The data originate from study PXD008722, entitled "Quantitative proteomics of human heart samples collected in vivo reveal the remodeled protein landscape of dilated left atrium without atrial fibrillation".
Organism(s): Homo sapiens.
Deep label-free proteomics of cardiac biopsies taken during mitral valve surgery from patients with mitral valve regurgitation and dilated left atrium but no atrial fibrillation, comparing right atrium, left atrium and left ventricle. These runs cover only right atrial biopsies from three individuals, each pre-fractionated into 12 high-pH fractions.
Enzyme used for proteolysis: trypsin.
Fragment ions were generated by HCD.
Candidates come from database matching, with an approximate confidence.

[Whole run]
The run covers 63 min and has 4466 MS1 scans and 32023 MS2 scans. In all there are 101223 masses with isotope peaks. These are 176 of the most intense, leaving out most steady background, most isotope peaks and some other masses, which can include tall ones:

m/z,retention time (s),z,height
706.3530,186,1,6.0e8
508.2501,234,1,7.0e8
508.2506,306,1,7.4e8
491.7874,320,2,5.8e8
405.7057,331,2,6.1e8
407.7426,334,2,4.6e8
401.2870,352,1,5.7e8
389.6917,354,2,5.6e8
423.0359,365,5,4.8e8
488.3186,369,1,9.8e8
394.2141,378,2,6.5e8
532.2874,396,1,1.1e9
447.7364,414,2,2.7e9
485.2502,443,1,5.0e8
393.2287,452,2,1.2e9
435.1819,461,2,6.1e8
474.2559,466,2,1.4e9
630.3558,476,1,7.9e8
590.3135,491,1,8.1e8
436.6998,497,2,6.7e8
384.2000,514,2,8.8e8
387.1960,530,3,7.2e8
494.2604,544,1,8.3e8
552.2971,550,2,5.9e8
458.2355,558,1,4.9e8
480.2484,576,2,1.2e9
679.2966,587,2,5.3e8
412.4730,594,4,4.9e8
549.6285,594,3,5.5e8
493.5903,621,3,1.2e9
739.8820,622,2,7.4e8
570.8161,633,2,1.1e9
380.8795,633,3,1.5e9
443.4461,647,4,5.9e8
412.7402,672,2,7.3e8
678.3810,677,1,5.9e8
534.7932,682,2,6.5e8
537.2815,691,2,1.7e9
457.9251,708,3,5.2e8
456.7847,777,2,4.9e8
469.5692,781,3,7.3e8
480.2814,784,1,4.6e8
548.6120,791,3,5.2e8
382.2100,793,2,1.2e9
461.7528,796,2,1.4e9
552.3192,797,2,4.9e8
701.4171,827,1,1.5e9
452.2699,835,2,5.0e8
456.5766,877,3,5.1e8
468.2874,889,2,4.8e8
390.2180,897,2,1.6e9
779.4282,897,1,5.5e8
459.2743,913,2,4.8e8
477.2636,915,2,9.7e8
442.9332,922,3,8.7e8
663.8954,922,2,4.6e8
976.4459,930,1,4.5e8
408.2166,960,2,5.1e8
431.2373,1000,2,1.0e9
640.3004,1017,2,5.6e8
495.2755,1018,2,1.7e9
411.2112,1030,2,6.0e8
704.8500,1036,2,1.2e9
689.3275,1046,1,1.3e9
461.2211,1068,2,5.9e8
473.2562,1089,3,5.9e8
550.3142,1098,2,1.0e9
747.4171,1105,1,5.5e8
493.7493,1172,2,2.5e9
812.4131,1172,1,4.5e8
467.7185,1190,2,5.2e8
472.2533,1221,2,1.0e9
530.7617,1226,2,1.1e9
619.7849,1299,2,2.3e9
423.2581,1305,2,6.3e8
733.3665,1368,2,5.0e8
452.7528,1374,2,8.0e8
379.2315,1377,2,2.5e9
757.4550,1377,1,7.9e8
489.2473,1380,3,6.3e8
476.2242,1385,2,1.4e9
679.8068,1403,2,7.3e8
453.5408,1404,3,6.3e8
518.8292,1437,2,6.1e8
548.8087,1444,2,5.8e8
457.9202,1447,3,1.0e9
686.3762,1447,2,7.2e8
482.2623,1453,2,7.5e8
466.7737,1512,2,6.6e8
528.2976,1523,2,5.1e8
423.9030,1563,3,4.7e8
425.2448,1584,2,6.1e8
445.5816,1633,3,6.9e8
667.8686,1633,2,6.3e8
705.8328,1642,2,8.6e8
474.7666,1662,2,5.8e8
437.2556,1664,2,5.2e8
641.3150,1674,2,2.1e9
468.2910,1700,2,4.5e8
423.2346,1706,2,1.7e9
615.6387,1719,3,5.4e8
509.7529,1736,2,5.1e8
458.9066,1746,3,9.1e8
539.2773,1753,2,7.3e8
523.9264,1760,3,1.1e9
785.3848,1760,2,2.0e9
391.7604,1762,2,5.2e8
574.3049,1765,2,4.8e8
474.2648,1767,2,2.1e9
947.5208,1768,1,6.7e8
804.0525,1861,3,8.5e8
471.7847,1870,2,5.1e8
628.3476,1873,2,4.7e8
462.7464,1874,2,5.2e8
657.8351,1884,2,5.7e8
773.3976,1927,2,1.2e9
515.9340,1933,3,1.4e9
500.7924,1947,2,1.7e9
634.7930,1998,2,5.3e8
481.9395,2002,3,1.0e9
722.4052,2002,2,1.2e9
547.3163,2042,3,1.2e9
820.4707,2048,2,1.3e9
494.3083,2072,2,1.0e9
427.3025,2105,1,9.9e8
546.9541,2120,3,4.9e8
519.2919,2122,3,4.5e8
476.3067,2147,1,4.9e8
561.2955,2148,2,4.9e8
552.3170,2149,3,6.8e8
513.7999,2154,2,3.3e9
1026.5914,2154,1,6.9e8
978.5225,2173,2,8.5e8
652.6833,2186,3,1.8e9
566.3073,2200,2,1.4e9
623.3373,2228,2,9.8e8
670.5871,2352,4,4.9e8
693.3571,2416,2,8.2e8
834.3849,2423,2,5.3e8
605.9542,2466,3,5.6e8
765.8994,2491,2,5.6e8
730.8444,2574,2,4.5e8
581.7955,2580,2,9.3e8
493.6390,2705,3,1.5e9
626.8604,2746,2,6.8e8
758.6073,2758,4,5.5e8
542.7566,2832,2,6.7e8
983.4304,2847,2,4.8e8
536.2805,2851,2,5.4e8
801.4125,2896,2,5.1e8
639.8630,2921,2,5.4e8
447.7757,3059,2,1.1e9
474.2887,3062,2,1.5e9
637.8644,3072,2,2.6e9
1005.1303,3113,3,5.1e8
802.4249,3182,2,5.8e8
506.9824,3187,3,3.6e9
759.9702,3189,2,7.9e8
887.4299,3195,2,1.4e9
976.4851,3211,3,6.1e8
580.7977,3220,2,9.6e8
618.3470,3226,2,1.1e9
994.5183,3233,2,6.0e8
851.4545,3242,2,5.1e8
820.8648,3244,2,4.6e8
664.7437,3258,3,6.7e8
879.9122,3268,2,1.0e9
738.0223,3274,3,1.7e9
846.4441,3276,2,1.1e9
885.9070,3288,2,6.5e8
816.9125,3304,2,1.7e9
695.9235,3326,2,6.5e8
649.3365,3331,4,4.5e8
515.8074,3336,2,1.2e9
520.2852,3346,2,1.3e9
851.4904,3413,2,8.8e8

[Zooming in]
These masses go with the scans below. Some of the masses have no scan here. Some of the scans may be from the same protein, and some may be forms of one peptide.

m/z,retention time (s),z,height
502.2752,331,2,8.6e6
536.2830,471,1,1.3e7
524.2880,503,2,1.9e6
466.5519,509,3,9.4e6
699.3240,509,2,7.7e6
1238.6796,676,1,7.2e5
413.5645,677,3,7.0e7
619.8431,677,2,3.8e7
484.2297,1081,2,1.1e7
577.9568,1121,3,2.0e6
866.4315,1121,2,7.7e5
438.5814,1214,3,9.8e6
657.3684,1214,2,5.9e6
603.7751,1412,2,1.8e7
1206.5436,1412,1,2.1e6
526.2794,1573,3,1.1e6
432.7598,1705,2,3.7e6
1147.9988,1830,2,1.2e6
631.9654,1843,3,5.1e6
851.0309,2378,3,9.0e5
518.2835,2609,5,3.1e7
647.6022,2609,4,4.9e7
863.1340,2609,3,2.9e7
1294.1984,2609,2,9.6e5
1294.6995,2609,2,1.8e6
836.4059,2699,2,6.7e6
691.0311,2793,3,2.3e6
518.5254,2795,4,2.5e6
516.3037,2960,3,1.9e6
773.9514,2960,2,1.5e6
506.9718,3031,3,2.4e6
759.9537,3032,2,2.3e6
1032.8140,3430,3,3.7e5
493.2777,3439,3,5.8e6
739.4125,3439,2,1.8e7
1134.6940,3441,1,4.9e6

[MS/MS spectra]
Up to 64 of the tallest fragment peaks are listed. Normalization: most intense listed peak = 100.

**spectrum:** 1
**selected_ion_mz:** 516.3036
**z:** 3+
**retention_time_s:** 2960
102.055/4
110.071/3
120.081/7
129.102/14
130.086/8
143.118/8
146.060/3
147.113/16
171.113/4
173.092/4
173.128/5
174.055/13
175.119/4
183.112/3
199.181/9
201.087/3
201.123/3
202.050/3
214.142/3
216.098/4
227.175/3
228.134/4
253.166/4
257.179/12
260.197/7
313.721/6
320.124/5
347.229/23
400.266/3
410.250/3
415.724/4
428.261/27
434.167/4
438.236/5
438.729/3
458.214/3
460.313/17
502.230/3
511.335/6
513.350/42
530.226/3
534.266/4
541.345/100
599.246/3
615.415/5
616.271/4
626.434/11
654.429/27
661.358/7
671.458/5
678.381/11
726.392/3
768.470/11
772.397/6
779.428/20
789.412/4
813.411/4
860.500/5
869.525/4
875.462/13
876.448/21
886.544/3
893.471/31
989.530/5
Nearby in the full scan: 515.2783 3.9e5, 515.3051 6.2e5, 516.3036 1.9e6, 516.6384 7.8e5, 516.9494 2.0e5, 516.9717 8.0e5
Best match: LRASILNTW[Dioxidation]ISLK
Reliability: very likely
Matched peaks:
y1-18 129.102
y1-17 130.086
y1 147.113
SI-28 internal 173.128
SI-18 internal 183.112
IL-28 internal 199.181
SI internal 201.123
NT internal 216.098
IL internal 227.175
LN internal 228.134
b2-17 253.166
y2 260.197
TW[Dioxidation] internal 320.124
y3 347.229
a4 400.266
b4-18 410.250
b4 428.261
NTW[Dioxidation] internal 434.167
y7-18^2 438.236
y7-17^2 438.729
y4 460.313
a5 513.350
b5 541.345
a6 626.434
b6 654.429
y5-17 661.358
y5 678.381
b7 768.470
y6 779.428
b8 869.525
y7-18 875.462
y7-17 876.448
y7 893.471
y8-17 989.530

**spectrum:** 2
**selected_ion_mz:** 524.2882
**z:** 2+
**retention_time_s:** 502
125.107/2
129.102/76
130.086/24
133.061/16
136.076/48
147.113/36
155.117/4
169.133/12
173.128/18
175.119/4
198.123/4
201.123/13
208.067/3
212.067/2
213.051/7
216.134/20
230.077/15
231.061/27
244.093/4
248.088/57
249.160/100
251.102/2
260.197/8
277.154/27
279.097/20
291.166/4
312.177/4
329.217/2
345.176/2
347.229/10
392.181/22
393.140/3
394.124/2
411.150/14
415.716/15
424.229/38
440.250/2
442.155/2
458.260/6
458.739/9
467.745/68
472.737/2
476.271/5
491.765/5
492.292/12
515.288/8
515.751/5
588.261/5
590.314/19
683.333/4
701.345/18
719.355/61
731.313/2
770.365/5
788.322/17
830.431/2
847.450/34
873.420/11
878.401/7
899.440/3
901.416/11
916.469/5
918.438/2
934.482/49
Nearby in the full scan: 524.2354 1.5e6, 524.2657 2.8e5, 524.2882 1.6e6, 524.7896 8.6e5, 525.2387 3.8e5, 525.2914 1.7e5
Best match: LSKENESLK
Reliability: near certain
Matched peaks:
y1-18 129.102
y1-17 130.086
y1 147.113
a2 173.128
SK-18 internal 198.123
b2 201.123
SK internal 216.134
EN internal 244.093
y2 260.197
b3 329.217
SKE internal 345.176
y3 347.229
y7-17^2 415.716
y7^2 424.229
b4-18 440.250
b4 458.260
y8-18^2 458.739
y8^2 467.745
y4 476.271
y5 590.314
b6-18 683.333
b6 701.345
y6 719.355
b7-18 770.365
y7-17 830.431
y7 847.450
y8-18 916.469
y8 934.482

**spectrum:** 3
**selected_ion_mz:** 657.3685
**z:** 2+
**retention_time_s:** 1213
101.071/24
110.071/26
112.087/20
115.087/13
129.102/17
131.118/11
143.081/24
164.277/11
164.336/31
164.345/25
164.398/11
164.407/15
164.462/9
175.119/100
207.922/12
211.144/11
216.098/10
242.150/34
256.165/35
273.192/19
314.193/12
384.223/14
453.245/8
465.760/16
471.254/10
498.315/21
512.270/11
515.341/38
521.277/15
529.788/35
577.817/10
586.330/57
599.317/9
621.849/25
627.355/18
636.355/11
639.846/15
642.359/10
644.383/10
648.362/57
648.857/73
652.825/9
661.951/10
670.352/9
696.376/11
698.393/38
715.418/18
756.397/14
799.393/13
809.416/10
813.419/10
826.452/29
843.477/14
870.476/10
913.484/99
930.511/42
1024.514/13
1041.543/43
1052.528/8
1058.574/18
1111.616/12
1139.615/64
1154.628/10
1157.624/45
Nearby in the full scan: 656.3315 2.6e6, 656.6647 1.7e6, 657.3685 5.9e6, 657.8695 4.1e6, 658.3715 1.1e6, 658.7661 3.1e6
Best match: AALQSQAEALRR
Reliability: near certain
Matched peaks:
imm(Q) 101.071
imm(R-17) 112.087
a2 115.087
b2 143.081
y1 175.119
QS internal 216.098
LQ internal 242.150
b3 256.165
y2-17 314.193
b4 384.223
b5-18 453.245
y8^2 465.760
b5 471.254
y4-17 498.315
y4 515.341
y9-17^2 521.277
y9^2 529.788
y10-17^2 577.817
y10^2 586.330
b6 599.317
y11^2 621.849
y5-17 627.355
a7 642.359
y5 644.383
p-18^2 648.362
p-17^2 648.857
b7 670.352
y6-17 698.393
y6 715.418
b8 799.393
y7-17 826.452
y7 843.477
y8-17 913.484
y8 930.511
y9-17 1041.543
y9 1058.574
a11 1111.616
b11 1139.615
y10-17 1154.628

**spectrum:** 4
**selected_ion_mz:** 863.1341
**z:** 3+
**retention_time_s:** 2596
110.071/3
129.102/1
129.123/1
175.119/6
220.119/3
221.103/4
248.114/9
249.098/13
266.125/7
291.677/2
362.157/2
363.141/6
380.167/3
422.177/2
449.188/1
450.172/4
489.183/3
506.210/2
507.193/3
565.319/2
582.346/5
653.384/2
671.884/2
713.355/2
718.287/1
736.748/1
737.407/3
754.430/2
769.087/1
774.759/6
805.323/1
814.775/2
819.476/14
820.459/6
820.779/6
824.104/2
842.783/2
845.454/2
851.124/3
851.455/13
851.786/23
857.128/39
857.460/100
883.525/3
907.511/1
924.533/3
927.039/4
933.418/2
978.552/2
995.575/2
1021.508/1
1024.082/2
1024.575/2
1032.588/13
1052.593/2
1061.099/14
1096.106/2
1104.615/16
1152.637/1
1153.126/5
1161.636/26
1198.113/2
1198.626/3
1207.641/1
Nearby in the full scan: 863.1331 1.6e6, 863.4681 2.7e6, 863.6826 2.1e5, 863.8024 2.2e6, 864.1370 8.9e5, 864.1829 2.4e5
Best match: QHNSGPNSKPVVSFIAGLTAPPGRR
Reliability: near certain
Matched peaks:
imm(H) 110.071
y1 175.119
b2-18 248.114
b2-17 249.098
b2 266.125
y5^2 291.677
b3-18 362.157
b3-17 363.141
b3 380.167
b4-18 449.188
b4-17 450.172
b5-18 506.210
b5-17 507.193
y5-17 565.319
y5 582.346
y6 653.384
y13^2 671.884
b7-17 718.287
y22^3 736.748
y7-17 737.407
y7 754.430
y23^3 774.759
b8-17 805.323
y16^2 819.476
p-18^3 857.128
p-17^3 857.460
y17^2 883.525
y9-17 907.511
y9 924.533
y18^2 927.039
b9-17 933.418
y10-17 978.552
y10 995.575
y20-17^2 1024.082
y20-17^2 isotope 1024.575
y20^2 1032.588
y21-17^2 1052.593
y21^2 1061.099
y22-17^2 1096.106
y22^2 1104.615
y23-18^2 1152.637
y23-17^2 1153.126
y23^2 1161.636
b24-17^2 1198.626

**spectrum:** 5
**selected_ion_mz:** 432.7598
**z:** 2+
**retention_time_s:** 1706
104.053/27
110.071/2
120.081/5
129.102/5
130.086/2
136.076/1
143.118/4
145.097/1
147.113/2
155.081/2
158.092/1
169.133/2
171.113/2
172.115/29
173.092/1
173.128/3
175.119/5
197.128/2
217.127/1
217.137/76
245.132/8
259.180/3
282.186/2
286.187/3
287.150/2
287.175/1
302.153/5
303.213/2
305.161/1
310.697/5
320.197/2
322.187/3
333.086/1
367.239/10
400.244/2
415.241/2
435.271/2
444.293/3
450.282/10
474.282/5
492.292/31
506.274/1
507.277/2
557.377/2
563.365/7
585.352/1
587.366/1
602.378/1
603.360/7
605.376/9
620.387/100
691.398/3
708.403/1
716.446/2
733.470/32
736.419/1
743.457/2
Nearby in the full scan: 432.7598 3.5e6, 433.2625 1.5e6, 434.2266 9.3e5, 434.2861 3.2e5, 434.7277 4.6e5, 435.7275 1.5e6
Best match: MLGLFRK
Reliability: near certain
Matched peaks:
imm(M) 104.053
imm(F) 120.081
y1-18 129.102
y1-17 130.086
LG-28 internal 143.118
y1 147.113
LG internal 171.113
a2 217.137
b2 245.132
y4^2 282.186
y2-17 286.187
b3 302.153
y2 303.213
y5^2 310.697
y6^2 367.239
b4 415.241
y3 450.282
GLFR internal 474.282
y4 563.365
y5-17 603.360
y5 620.387
y6-17 716.446
y6 733.470

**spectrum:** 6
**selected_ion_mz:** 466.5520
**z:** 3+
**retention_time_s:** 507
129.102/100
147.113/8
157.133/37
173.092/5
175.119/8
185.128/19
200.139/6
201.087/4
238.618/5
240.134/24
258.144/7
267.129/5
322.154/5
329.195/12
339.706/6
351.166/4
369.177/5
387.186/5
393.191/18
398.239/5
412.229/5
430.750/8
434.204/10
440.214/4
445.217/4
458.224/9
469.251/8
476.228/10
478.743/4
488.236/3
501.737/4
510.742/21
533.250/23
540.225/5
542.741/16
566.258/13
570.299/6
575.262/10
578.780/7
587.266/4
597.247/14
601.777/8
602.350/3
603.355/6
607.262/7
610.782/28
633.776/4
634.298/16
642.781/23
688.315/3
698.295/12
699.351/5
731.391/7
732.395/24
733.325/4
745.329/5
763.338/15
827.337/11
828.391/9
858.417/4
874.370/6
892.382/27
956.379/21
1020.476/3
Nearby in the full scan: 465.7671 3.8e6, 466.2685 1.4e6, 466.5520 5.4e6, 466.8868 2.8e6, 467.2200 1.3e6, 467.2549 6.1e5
Best match: LAEKEETGM[Oxidation]AM[Oxidation]R
Reliability: near certain
Matched peaks:
a2 157.133
y1 175.119
b2 185.128
y2 322.154
y3-64 329.195
EKE-18 internal 369.177
EKE internal 387.186
y3 393.191
p-64^3 445.217
AEKE internal 458.224
y4-64 476.228
KEET internal 488.236
y9-64^2 510.742
y5-64 533.250
y4 540.225
y9^2 542.741
y10-64^2 575.262
y5 597.247
y10^2 607.262
y11-64^2 610.782
y11-18^2 633.776
y6-64 634.298
y11^2 642.781
y6 698.295
y7-64 763.338
y7 827.337
b8 858.417
y8-64 892.382
y8 956.379
y9-64 1020.476

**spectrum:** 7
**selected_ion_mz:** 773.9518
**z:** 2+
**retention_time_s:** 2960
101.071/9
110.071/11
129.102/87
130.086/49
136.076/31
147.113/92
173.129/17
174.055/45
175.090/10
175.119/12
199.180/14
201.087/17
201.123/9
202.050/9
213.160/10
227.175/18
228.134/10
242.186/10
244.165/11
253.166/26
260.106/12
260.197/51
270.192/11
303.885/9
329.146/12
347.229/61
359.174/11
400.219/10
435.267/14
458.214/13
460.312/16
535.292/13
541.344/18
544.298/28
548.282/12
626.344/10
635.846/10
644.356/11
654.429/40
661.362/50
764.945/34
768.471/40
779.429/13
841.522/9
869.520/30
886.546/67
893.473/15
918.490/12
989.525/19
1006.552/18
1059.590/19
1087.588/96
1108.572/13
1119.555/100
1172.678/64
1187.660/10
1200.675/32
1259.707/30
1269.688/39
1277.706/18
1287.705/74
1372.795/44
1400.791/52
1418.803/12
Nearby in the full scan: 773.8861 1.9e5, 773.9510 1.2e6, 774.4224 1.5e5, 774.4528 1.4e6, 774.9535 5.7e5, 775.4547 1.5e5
The same neutral mass as scan 1, in a different charge state and at about the same time. The peaks in common include that scan's b7, b8, y1, y2, y3, y4, y6 and y7.
Best match: LRASILNTW[Dioxidation]ISLK
Reliability: very likely
Matched peaks:
y1-18 129.102
y1-17 130.086
y1 147.113
SI-28 internal 173.129
IL-28 internal 199.180
SI internal 201.123
IL internal 227.175
LN internal 228.134
y2-18 242.186
b2-17 253.166
y2 260.197
b2 270.192
y3 347.229
b8^2 435.267
y4 460.312
b9-18^2 535.292
b5 541.344
b9^2 544.298
b11-17^2 635.846
b11^2 644.356
b6 654.429
p-18^2 764.945
b7 768.471
y6 779.429
a8 841.522
b8 869.520
y7 893.473
y8-17 989.525
y8 1006.552
a9 1059.590
b9 1087.588
a10 1172.678
b10 1200.675
y11-18 1259.707
b11-18 1269.688
y11 1277.706
b11 1287.705
a12 1372.795
b12 1400.791

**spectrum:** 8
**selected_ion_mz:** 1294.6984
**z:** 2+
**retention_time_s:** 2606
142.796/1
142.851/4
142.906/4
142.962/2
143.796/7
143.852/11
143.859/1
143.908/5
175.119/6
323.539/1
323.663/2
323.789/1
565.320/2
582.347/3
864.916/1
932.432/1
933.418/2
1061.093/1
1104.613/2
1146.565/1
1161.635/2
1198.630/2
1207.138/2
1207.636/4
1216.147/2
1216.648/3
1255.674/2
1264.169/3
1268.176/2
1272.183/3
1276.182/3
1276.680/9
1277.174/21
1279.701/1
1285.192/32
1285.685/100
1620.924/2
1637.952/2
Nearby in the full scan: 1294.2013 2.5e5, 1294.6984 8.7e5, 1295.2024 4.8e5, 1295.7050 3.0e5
Best match: QHNSGPNSKPVVSFIAGLTAPPGRR as its M+1 isotope
Reliability: very likely
Matched peaks:
y1 175.119
y5-17 565.320
y5 582.347
b9-18 932.432
b9-17 933.418
y21^2 1061.093
y22^2 1104.613
b11 1146.565
y23^2 1161.635
b24-17^2 1198.630
b24^2 1207.138
b24^2 isotope 1207.636
p-18^2 1285.192
p-17^2 1285.685
y16-17 1620.924
y16 1637.952

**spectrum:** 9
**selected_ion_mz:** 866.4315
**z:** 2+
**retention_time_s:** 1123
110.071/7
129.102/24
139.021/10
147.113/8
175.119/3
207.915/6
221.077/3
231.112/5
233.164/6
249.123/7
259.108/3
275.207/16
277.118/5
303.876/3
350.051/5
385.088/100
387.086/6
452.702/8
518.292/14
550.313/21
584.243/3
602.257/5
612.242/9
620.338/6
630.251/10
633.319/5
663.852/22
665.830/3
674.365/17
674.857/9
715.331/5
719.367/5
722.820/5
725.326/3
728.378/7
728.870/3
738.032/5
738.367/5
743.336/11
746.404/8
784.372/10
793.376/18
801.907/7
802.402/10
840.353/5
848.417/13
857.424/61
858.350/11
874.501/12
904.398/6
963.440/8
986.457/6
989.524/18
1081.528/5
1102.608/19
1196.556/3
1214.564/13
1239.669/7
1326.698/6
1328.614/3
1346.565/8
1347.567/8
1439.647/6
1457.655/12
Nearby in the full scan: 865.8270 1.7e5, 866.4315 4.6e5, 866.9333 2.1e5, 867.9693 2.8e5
Best match: EFESHLDKLDNEKK
Reliability: near certain
Matched peaks:
imm(H) 110.071
y1-18 129.102
y1 147.113
a2 249.123
b2-18 259.108
y2 275.207
b2 277.118
y4 518.292
a5 602.257
b5-18 612.242
y10^2 620.338
b5 630.251
y5 633.319
y11^2 663.852
y12-18^2 719.367
b6-18 725.326
y12^2 728.378
b6 743.336
y6 746.404
b13-18^2 784.372
b13^2 793.376
y13^2 801.907
y13^2 isotope 802.402
b7-18 840.353
p-18^2 857.424
y7 874.501
b8 986.457
y8 989.524
b9-18 1081.528
y9 1102.608
b10-18 1196.556
b10 1214.564
y10 1239.669
y11 1326.698
b11 1328.614
b12-18 1439.647
b12 1457.655

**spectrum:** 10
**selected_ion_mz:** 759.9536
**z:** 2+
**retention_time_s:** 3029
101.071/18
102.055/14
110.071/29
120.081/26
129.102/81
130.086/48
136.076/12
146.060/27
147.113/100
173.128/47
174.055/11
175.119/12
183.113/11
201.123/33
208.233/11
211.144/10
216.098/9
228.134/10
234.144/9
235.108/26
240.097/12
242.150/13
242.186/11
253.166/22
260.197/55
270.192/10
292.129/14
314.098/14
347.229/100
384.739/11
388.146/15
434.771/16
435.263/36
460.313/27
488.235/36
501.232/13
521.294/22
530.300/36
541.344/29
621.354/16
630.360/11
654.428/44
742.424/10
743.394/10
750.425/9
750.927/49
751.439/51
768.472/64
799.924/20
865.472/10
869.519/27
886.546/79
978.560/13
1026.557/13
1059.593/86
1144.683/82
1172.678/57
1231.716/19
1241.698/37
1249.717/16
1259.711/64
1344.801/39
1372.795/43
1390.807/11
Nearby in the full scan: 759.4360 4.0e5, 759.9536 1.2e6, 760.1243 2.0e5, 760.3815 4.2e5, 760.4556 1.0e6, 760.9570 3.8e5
Relative to scan 1, this peptide measures about 28.00 Da lighter. Shared peaks include that scan's b5, b6, b7, b8, y1, y2, y3 and y4. Shifted by that mass: scan 1's y6 to 751.439, y7 to 865.472.
Best match: LRASILNTW[Trp->Kynurenin]ISLK
Reliability: very likely
Matched peaks:
y1-18 129.102
y1-17 130.086
y1 147.113
SI-28 internal 173.128
SI-18 internal 183.113
SI internal 201.123
NT internal 216.098
LN internal 228.134
y2-18 242.186
b2-17 253.166
y2 260.197
b2 270.192
TW[Trp->Kynurenin] internal 292.129
y3 347.229
b7^2 384.739
b8^2 435.263
y4 460.313
b9-18^2 521.294
b9^2 530.300
b5 541.344
b11-18^2 621.354
b11^2 630.360
b6 654.428
y6 751.439
b7 768.472
y7 865.472
b8 869.519
y8 978.560
b9 1059.593
a10 1144.683
b10 1172.678
a11 1231.716
b11-18 1241.698
y11 1249.717
b11 1259.711
a12 1344.801
b12 1372.795

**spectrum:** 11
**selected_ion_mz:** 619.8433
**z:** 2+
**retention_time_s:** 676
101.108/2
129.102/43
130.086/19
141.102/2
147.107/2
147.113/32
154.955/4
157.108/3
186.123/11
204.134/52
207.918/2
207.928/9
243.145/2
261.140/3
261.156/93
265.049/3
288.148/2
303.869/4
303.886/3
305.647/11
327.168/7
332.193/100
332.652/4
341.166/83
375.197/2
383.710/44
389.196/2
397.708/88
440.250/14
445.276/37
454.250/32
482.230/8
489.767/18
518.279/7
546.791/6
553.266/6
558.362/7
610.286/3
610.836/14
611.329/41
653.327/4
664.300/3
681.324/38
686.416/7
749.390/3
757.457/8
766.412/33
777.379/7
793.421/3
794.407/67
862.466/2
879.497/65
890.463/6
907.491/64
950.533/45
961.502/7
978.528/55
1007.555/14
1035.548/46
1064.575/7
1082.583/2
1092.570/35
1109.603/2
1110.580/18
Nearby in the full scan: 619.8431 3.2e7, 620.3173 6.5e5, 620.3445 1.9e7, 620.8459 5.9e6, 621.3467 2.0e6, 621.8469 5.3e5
Best match: RMGHAGAIIAGGK
Reliability: near certain
Matched peaks:
imm(K) 101.108
y1-18 129.102
y1-17 130.086
y1 147.113
y2-18 186.123
y2 204.134
y3-18 243.145
y3 261.156
b2 288.148
b6^2 305.647
y4 332.193
b7-17^2 332.652
b7^2 341.166
b8-17^2 389.196
b8^2 397.708
y5 445.276
b9^2 454.250
b4 482.230
b10^2 489.767
b11^2 518.279
b12^2 546.791
b5 553.266
y6 558.362
b6 610.286
p-18^2 610.836
p-17^2 611.329
a7 653.327
b7-17 664.300
b7 681.324
y8 686.416
y9 757.457
a8 766.412
b8-17 777.379
b8 794.407
a9 879.497
b9-17 890.463
b9 907.491
a10 950.533
b10-17 961.502
b10 978.528
a11 1007.555
b11 1035.548
a12 1064.575
y12 1082.583
b12 1092.570

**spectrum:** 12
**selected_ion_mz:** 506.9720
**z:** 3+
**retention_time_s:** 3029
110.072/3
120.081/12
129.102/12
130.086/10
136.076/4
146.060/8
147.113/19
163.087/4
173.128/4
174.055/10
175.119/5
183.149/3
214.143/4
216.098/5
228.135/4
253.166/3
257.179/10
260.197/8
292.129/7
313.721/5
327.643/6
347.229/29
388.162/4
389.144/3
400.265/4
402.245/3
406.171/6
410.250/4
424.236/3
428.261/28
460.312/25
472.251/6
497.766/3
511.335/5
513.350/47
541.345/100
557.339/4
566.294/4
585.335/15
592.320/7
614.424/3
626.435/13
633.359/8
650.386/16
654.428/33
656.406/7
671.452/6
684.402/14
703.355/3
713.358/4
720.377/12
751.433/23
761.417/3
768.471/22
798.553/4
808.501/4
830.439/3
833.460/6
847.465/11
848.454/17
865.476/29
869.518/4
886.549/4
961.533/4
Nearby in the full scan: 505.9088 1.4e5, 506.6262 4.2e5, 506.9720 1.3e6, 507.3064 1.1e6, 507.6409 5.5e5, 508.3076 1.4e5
The same neutral mass as scan 10, in a different charge state and at about the same time. The peaks in common include that scan's b7, b8, y1, y2, y3, y4, y6 and y7.
Best match: LRASILNTW[Trp->Kynurenin]ISLK
Reliability: very likely
Matched peaks:
y1-18 129.102
y1-17 130.086
y1 147.113
NT internal 216.098
LN internal 228.135
b2-17 253.166
y2 260.197
TW[Trp->Kynurenin] internal 292.129
y3 347.229
NTW[Trp->Kynurenin]-18 internal 388.162
a4 400.265
NTW[Trp->Kynurenin] internal 406.171
b4-18 410.250
y7-18^2 424.236
b4 428.261
y4 460.312
a5 513.350
b5 541.345
a6 626.435
y5-17 633.359
y5 650.386
b6 654.428
y6 751.433
b7 768.471
y7-18 847.465
y7-17 848.454
y7 865.476
b8 869.518
y8-17 961.533

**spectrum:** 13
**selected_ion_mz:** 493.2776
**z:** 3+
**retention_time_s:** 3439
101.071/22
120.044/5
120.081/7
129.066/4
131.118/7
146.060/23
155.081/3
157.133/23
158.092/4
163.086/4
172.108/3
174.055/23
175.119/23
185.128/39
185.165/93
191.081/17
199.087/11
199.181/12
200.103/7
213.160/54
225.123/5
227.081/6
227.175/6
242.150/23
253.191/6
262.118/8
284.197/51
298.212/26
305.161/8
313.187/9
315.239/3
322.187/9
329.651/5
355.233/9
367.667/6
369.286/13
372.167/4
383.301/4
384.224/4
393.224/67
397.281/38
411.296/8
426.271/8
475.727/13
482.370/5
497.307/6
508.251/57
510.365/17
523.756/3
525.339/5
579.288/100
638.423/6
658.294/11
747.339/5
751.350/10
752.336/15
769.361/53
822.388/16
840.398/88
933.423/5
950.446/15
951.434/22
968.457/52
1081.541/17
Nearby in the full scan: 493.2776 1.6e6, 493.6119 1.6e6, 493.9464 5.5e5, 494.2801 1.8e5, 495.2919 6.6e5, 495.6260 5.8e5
Best match: VLALIQAW[Trp->Kynurenin]ADAFR
Reliability: very likely
Matched peaks:
imm(Q) 101.071
imm(F) 120.081
LA-28 internal 157.133
y1-17 158.092
QA-28 internal 172.108
y1 175.119
LA internal 185.128
a2 185.165
LI-28 internal 199.181
QA internal 200.103
b2 213.160
LI internal 227.175
IQ internal 242.150
AW[Trp->Kynurenin] internal 262.118
b3 284.197
LAL internal 298.212
y2-17 305.161
IQA internal 313.187
y2 322.187
LIQ internal 355.233
a4 369.286
y3 393.224
b4 397.281
LALI internal 411.296
ALIQ internal 426.271
y8-18^2 475.727
a5 482.370
y4 508.251
b5 510.365
y5 579.288
b6 638.423
y6-18 751.350
y6-17 752.336
y6 769.361
y7-18 822.388
y7 840.398
y8-18 950.446
y8-17 951.434
y8 968.457
y9 1081.541

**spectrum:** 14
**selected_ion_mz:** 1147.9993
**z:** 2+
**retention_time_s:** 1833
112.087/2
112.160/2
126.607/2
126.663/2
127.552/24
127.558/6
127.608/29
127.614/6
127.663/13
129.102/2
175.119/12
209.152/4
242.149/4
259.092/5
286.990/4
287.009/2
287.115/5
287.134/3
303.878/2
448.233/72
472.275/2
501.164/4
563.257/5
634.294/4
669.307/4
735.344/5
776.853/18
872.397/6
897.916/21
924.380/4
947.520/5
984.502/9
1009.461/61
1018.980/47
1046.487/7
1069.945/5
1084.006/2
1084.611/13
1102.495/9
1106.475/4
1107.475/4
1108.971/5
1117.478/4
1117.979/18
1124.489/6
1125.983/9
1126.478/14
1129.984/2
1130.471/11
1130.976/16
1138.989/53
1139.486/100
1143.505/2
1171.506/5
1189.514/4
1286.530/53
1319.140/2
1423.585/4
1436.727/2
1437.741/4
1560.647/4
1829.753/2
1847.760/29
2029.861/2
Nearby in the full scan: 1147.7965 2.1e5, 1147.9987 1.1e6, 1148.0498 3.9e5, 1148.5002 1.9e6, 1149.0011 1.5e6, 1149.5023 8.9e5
Best match: C[Pyro-carbamidomethyl]DLELETNGRDHHTADLC[Carbamidomethyl]R
Reliability: likely
Matched peaks:
imm(R-17) 112.087
y1 175.119
y3 448.233
b4 501.164
y4 563.257
y5 634.294
y11^2 669.307
y6 735.344
y13^2 776.853
y7 872.397
y15^2 897.916
b16^2 924.380
y8 1009.461
y17^2 1018.980
y9-18 1106.475
y9-18 isotope 1107.475
y9 1124.489
p-18^2 1138.989
p-17^2 1139.486
a10 1143.505
b10 1171.506
b11 1286.530
b12 1423.585
b13 1560.647
b16-18 1829.753
b16 1847.760

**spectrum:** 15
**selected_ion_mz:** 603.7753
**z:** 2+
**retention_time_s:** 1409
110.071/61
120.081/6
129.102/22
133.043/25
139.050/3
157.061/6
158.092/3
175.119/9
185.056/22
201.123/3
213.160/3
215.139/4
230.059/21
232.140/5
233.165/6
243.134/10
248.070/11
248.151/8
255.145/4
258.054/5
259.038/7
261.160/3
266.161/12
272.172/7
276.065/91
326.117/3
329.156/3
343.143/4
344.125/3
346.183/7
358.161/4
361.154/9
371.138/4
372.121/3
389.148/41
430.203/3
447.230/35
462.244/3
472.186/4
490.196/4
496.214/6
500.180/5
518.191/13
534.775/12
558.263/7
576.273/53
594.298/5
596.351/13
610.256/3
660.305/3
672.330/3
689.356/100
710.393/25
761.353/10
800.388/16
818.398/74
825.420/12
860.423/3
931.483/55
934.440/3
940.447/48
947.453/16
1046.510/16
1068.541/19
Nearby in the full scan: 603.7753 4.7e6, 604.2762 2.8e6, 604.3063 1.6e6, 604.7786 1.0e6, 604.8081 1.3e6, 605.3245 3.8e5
Best match: C[Carbamidomethyl]DLELETNGR
Reliability: near certain
Matched peaks:
a1 133.043
y1-17 158.092
y1 175.119
LE-28 internal 215.139
y2 232.140
LE internal 243.134
a2 248.070
b2-18 258.054
b2 276.065
y3-17 329.156
y3 346.183
DLE internal 358.161
a3 361.154
b3-18 371.138
b3 389.148
y4-17 430.203
y4 447.230
a4 490.196
b4-18 500.180
b4 518.191
y5-18 558.263
y5 576.273
y6-17 672.330
y6 689.356
y7-18 800.388
y7 818.398
y8 931.483
y9 1046.510
Likely interfering peptide: IFSVTNGGQER, 2+, precursor 604.31. Ions: b2 261.160, y6 660.305, y7 761.353, y8 860.423, y9 947.453

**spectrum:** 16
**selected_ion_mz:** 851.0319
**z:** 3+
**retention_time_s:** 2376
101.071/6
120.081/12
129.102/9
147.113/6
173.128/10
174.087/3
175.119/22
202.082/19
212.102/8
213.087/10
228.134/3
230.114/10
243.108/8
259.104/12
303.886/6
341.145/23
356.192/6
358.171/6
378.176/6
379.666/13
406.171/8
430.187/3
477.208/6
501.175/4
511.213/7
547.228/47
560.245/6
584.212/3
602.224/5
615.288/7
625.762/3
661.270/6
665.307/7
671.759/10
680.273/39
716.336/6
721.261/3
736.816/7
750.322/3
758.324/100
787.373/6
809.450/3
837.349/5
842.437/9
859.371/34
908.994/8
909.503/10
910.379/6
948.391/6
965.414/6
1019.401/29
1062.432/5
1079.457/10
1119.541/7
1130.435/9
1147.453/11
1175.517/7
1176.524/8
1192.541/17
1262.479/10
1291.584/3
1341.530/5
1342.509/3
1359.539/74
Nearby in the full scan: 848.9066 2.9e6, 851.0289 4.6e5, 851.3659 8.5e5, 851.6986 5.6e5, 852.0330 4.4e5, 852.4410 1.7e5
Best match: NSGFATC[Carbamidomethyl]VQNLPDQC[Carbamidomethyl]TPNPC[Carbamidomethyl]DR
Reliability: near certain
Matched peaks:
imm(Q) 101.071
imm(F) 120.081
a2 174.087
y1 175.119
b2 202.082
PN internal 212.102
PD internal 213.087
VQ internal 228.134
QN internal 243.108
b3 259.104
PDQ internal 341.145
QNL internal 356.192
a4 378.176
y6^2 379.666
b4 406.171
y7^2 430.187
b5 477.208
PDQC[Carbamidomethyl] internal 501.175
y4 547.228
b6-18 560.245
PNPC[Carbamidomethyl]D internal 584.212
PDQC[Carbamidomethyl]T internal 602.224
y5 661.270
y11-17^2 671.759
y11^2 680.273
b7-17 721.261
y12^2 736.816
y6 758.324
b8 837.349
y7 859.371
b9-17 948.391
b9 965.414
y8 1019.401
b10-17 1062.432
b10 1079.457
y9-17 1130.435
y9 1147.453
b11 1192.541
y10 1262.479
y11-18 1341.530
y11-17 1342.509
y11 1359.539

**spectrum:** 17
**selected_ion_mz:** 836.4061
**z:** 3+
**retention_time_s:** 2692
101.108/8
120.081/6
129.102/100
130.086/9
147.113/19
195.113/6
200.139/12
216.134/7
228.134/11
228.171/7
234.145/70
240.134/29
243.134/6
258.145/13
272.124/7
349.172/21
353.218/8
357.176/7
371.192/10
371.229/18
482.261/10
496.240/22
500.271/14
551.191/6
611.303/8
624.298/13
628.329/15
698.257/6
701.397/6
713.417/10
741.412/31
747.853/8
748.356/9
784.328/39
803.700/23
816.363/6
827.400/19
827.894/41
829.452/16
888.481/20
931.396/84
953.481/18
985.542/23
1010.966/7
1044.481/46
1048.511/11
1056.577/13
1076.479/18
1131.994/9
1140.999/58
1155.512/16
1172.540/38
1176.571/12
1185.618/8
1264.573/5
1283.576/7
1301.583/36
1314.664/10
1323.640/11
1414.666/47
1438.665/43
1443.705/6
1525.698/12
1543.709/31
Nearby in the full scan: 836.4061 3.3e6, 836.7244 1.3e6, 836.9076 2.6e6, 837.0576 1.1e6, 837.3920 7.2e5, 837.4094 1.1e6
Best match: AAEMVPDLPSPPM[Oxidation]EAPAPASNPSGR as its M+2 isotope
Reliability: long shot
Also possible: DRKSM[Oxidation]SVYC[Carbamidomethyl]TPTRPHPTGQGSK as its M+1 isotope, long shot
The evidence is split between these peptides.
Matched peaks for the leading candidate:
b3 272.124
y15^2 747.853
y15^2 isotope 748.356
b8 827.400
y10 953.481
y13-17 1283.576

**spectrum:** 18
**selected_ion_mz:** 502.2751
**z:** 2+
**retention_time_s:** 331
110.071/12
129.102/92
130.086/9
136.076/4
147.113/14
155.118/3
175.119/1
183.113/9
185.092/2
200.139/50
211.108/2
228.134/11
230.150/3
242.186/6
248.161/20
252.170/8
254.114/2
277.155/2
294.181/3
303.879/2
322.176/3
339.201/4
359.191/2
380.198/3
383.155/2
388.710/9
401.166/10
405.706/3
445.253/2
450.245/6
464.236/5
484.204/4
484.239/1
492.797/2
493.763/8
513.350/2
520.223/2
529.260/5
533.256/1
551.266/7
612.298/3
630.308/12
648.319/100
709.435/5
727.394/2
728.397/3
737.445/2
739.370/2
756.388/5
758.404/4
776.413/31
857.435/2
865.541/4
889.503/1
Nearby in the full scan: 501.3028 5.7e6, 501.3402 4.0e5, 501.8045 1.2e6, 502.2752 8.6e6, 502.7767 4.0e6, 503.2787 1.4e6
Best match: NLKPSSETK
Reliability: near certain
Matched peaks:
y1-18 129.102
y1-17 130.086
y1 147.113
PS internal 185.092
a2 200.139
b2-17 211.108
b2 228.134
y2-18 230.150
LK internal 242.186
y2 248.161
b3-17 339.201
y3-18 359.191
y7-17^2 380.198
y7^2 388.710
PSSE internal 401.166
y8^2 445.253
y4 464.236
p-17^2 493.763
y5-18 533.256
y5 551.266
y6-18 630.308
y6 648.319
a7 728.397
b7 756.388
y7-18 758.404
y7 776.413
b8 857.435
y8 889.503

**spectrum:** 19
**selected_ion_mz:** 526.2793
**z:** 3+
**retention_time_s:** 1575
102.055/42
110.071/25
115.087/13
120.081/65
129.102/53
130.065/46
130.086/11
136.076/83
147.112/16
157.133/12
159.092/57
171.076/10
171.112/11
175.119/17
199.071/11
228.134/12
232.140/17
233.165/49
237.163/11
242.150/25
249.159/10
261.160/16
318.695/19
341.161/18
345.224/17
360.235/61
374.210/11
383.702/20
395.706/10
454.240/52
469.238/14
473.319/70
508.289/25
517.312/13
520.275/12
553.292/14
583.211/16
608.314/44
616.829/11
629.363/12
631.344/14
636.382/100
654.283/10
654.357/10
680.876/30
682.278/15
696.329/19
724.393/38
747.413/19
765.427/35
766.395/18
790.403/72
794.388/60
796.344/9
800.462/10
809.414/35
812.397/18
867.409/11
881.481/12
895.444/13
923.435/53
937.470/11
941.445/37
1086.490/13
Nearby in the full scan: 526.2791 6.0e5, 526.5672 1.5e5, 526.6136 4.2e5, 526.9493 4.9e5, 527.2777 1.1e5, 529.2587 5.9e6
Best match: ESVRPGWEYIGRK
Reliability: near certain
Matched peaks:
a1 102.055
y1-18 129.102
y1-17 130.086
imm(Y) 136.076
y1 147.112
imm(W) 159.092
IG internal 171.112
b2-18 199.071
y4^2 237.163
y5^2 318.695
PGW internal 341.161
y3 360.235
y6-18^2 374.210
b4-18 454.240
y4 473.319
p-18^3 520.275
y9^2 553.292
b6-18 608.314
y10^2 631.344
y5 636.382
y11^2 680.876
y12^2 724.393
y6-18 747.413
y6 765.427
b7-18 794.388
b7 812.397
b8-18 923.435
b8 941.445
b9-18 1086.490

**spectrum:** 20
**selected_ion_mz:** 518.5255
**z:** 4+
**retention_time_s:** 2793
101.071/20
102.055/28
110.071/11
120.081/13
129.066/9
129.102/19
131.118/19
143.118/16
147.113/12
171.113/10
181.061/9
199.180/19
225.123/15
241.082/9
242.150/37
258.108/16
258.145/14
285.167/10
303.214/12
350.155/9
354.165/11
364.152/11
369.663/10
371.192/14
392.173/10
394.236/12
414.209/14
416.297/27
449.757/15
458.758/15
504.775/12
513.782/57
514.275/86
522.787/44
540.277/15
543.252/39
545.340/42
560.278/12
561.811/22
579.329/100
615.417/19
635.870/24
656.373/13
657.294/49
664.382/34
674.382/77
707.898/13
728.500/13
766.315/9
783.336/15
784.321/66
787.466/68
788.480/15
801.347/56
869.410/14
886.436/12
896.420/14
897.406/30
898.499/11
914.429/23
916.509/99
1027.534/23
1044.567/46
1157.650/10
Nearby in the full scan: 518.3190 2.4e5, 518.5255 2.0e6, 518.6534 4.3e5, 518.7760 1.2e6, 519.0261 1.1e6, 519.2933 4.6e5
Best match: GAREENSGLLQELEELRK
Reliability: near certain
Matched peaks:
a2 101.071
imm(E) 102.055
b2 129.066
y1-18 129.102
GL-28 internal 143.118
y1 147.113
GL internal 171.113
LQ internal 242.150
QE internal 258.108
SGL internal 258.145
b3 285.167
y2 303.214
b7-17^2 364.152
LQE internal 371.192
b8-18^2 392.173
y6^2 394.236
b4 414.209
y3 416.297
y7-18^2 449.757
y7^2 458.758
y8-18^2 513.782
y8^2 522.787
b5 543.252
y4 545.340
y9^2 579.329
y10^2 635.870
y5-18 656.373
b6 657.294
y11^2 664.382
y5 674.382
y12^2 707.898
b8-18 783.336
b8-17 784.321
y6 787.466
b8 801.347
a9 886.436
b9-18 896.420
b9-17 897.406
y7-18 898.499
b9 914.429
y7 916.509
y8 1044.567
y9 1157.650

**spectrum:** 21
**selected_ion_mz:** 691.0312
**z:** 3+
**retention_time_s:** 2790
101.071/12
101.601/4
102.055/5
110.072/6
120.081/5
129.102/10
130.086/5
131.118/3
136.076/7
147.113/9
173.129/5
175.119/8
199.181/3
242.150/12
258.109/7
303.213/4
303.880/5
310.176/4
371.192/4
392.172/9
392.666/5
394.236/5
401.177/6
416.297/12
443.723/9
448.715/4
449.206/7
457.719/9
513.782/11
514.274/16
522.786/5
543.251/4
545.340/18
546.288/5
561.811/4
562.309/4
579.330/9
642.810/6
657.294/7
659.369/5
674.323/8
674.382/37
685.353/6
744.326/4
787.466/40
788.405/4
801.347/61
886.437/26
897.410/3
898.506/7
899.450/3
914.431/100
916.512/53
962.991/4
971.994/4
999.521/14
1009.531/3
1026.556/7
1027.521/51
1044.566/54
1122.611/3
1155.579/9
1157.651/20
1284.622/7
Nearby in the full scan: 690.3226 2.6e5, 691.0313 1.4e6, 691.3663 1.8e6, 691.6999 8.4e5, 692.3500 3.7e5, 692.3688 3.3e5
The same neutral mass as scan 20, at another charge and at about the same time. Shared peaks include that scan's y5, y6, y6^2, y7, y8, y8^2, y9 and y9^2.
Best match: GAREENSGLLQELEELRK
Reliability: near certain
Matched peaks:
a2 101.071
imm(E) 102.055
y1-18 129.102
y1-17 130.086
y1 147.113
LQ internal 242.150
QE internal 258.109
y2 303.213
LQE internal 371.192
b8-18^2 392.172
b8-17^2 392.666
y6^2 394.236
b8^2 401.177
y3 416.297
b9-18^2 448.715
b9-17^2 449.206
b9^2 457.719
y8-18^2 513.782
y8-17^2 514.274
y8^2 522.786
b5 543.251
y4 545.340
y9^2 579.330
b12^2 642.810
b6 657.294
y5 674.382
p-17^3 685.353
b7 744.326
y6 787.466
b8 801.347
a9 886.437
b9-17 897.410
y7-18 898.506
b9 914.431
y7 916.512
b17^2 962.991
a10 999.521
y8-18 1026.556
b10 1027.521
y8 1044.566
b11 1155.579
y9 1157.651
b12 1284.622

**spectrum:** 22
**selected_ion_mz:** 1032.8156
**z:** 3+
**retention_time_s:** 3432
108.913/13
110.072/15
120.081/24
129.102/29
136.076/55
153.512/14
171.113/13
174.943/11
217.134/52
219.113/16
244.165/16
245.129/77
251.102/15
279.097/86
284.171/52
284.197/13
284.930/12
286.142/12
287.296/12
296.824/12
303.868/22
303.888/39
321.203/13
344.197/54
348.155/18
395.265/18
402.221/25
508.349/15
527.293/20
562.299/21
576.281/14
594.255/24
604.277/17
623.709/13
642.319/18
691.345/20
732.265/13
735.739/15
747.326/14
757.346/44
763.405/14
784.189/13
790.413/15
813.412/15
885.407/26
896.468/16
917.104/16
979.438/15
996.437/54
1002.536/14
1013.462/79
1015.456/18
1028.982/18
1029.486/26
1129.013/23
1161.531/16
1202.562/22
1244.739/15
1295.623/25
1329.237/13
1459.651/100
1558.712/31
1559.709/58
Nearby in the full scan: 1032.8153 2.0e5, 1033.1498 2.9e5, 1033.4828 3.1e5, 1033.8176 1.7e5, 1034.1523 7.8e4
Best match: YDAPFVFAEVNADVVDW[Dioxidation]IQQDDGSVHK
Reliability: very likely
Matched peaks:
imm(H) 110.072
imm(F) 120.081
y1-18 129.102
imm(Y) 136.076
PF-28 internal 217.134
FA internal 219.113
PF internal 245.129
a2 251.102
b2 279.097
y2 284.171
ADV internal 286.142
PFV internal 344.197
FAE internal 348.155
y5 527.293
PFVFA internal 562.299
b5 594.255
y6 642.319
PFVFAE internal 691.345
y7 757.346
y8 885.407
y17^2 979.438
y9-17 996.437
y9 1013.462
y18^2 1028.982
y18^2 isotope 1029.486
y20^2 1129.013
y21^2 1202.562
y12 1459.651
y13 1558.712

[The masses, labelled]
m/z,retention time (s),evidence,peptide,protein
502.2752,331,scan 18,NLKPSSETK,WASHC2A (or a close relative)
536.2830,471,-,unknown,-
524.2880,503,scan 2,LSKENESLK,CLIP1
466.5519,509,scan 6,LAEKEETGM[Oxidation]AM[Oxidation]R,TGM2
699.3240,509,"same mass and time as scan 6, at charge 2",LAEKEETGM[Oxidation]AM[Oxidation]R,TGM2
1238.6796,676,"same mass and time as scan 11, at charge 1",RMGHAGAIIAGGK,SUCLG1
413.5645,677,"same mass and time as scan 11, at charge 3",RMGHAGAIIAGGK,SUCLG1
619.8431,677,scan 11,RMGHAGAIIAGGK,SUCLG1
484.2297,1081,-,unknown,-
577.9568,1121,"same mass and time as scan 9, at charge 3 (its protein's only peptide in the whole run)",EFESHLDKLDNEKK,SMYD2 (rests on one peptide)
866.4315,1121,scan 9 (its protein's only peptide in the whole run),EFESHLDKLDNEKK,SMYD2 (rests on one peptide)
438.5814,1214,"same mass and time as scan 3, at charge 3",AALQSQAEALRR,IRGQ
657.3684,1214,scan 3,AALQSQAEALRR,IRGQ
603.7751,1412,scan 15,C[Carbamidomethyl]DLELETNGR,TGM2
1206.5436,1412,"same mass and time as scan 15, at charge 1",C[Carbamidomethyl]DLELETNGR,TGM2
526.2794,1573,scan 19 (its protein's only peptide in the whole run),ESVRPGWEYIGRK,HHATL (rests on one peptide)
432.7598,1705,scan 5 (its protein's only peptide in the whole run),MLGLFRK,PTCD3 (rests on one peptide)
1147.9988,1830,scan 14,C[Pyro-carbamidomethyl]DLELETNGRDHHTADLC[Carbamidomethyl]R (uncertain),"TGM2, if the peptide is right"
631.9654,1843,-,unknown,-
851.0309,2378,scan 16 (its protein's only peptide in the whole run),NSGFATC[Carbamidomethyl]VQNLPDQC[Carbamidomethyl]TPNPC[Carbamidomethyl]DR,GAS6 (rests on one peptide)
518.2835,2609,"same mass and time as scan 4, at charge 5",QHNSGPNSKPVVSFIAGLTAPPGRR,SUCLG1
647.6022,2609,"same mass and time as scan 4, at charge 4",QHNSGPNSKPVVSFIAGLTAPPGRR,SUCLG1
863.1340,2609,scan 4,QHNSGPNSKPVVSFIAGLTAPPGRR,SUCLG1
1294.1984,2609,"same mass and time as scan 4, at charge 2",QHNSGPNSKPVVSFIAGLTAPPGRR,SUCLG1
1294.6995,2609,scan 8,QHNSGPNSKPVVSFIAGLTAPPGRR as its M+1 isotope,SUCLG1
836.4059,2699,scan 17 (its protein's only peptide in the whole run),AAEMVPDLPSPPM[Oxidation]EAPAPASNPSGR as its M+2 isotope (only a guess),"TOM1L2, if the peptide is right (rests on one peptide)"
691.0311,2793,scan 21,GAREENSGLLQELEELRK,CLIP1
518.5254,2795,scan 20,GAREENSGLLQELEELRK,CLIP1
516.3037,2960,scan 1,LRASILNTW[Dioxidation]ISLK,PAICS
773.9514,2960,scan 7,LRASILNTW[Dioxidation]ISLK,PAICS
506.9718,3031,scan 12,LRASILNTW[Trp->Kynurenin]ISLK,PAICS
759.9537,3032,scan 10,LRASILNTW[Trp->Kynurenin]ISLK,PAICS
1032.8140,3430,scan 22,YDAPFVFAEVNADVVDW[Dioxidation]IQQDDGSVHK,TGM2
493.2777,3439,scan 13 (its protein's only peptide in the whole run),VLALIQAW[Trp->Kynurenin]ADAFR,TOM1L2 (rests on one peptide)
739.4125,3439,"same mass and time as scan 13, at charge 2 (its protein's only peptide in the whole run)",VLALIQAW[Trp->Kynurenin]ADAFR,TOM1L2 (rests on one peptide)
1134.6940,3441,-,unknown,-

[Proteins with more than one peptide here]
- Scans 2, 20 and 21: 2 peptides of CAP-Gly domain-containing linker protein 1 (CLIP1, P30622). These scans cover residues 598-606 and 1060-1077 of its 1438 residues.
- Scans 4, 8 and 11: 2 peptides of Succinate--CoA ligase [ADP/GDP-forming] subunit alpha, mitochondrial (SUCLG1, P53597). These scans cover residues 272-308 of its 346 residues.
- Scans 6, 15 and 22: 3 peptides of Protein-glutamine gamma-glutamyltransferase 2 (TGM2, P21980). These scans cover residues 10-19, 388-414 and 465-476 of its 687 residues. Scan 14 may belong here too.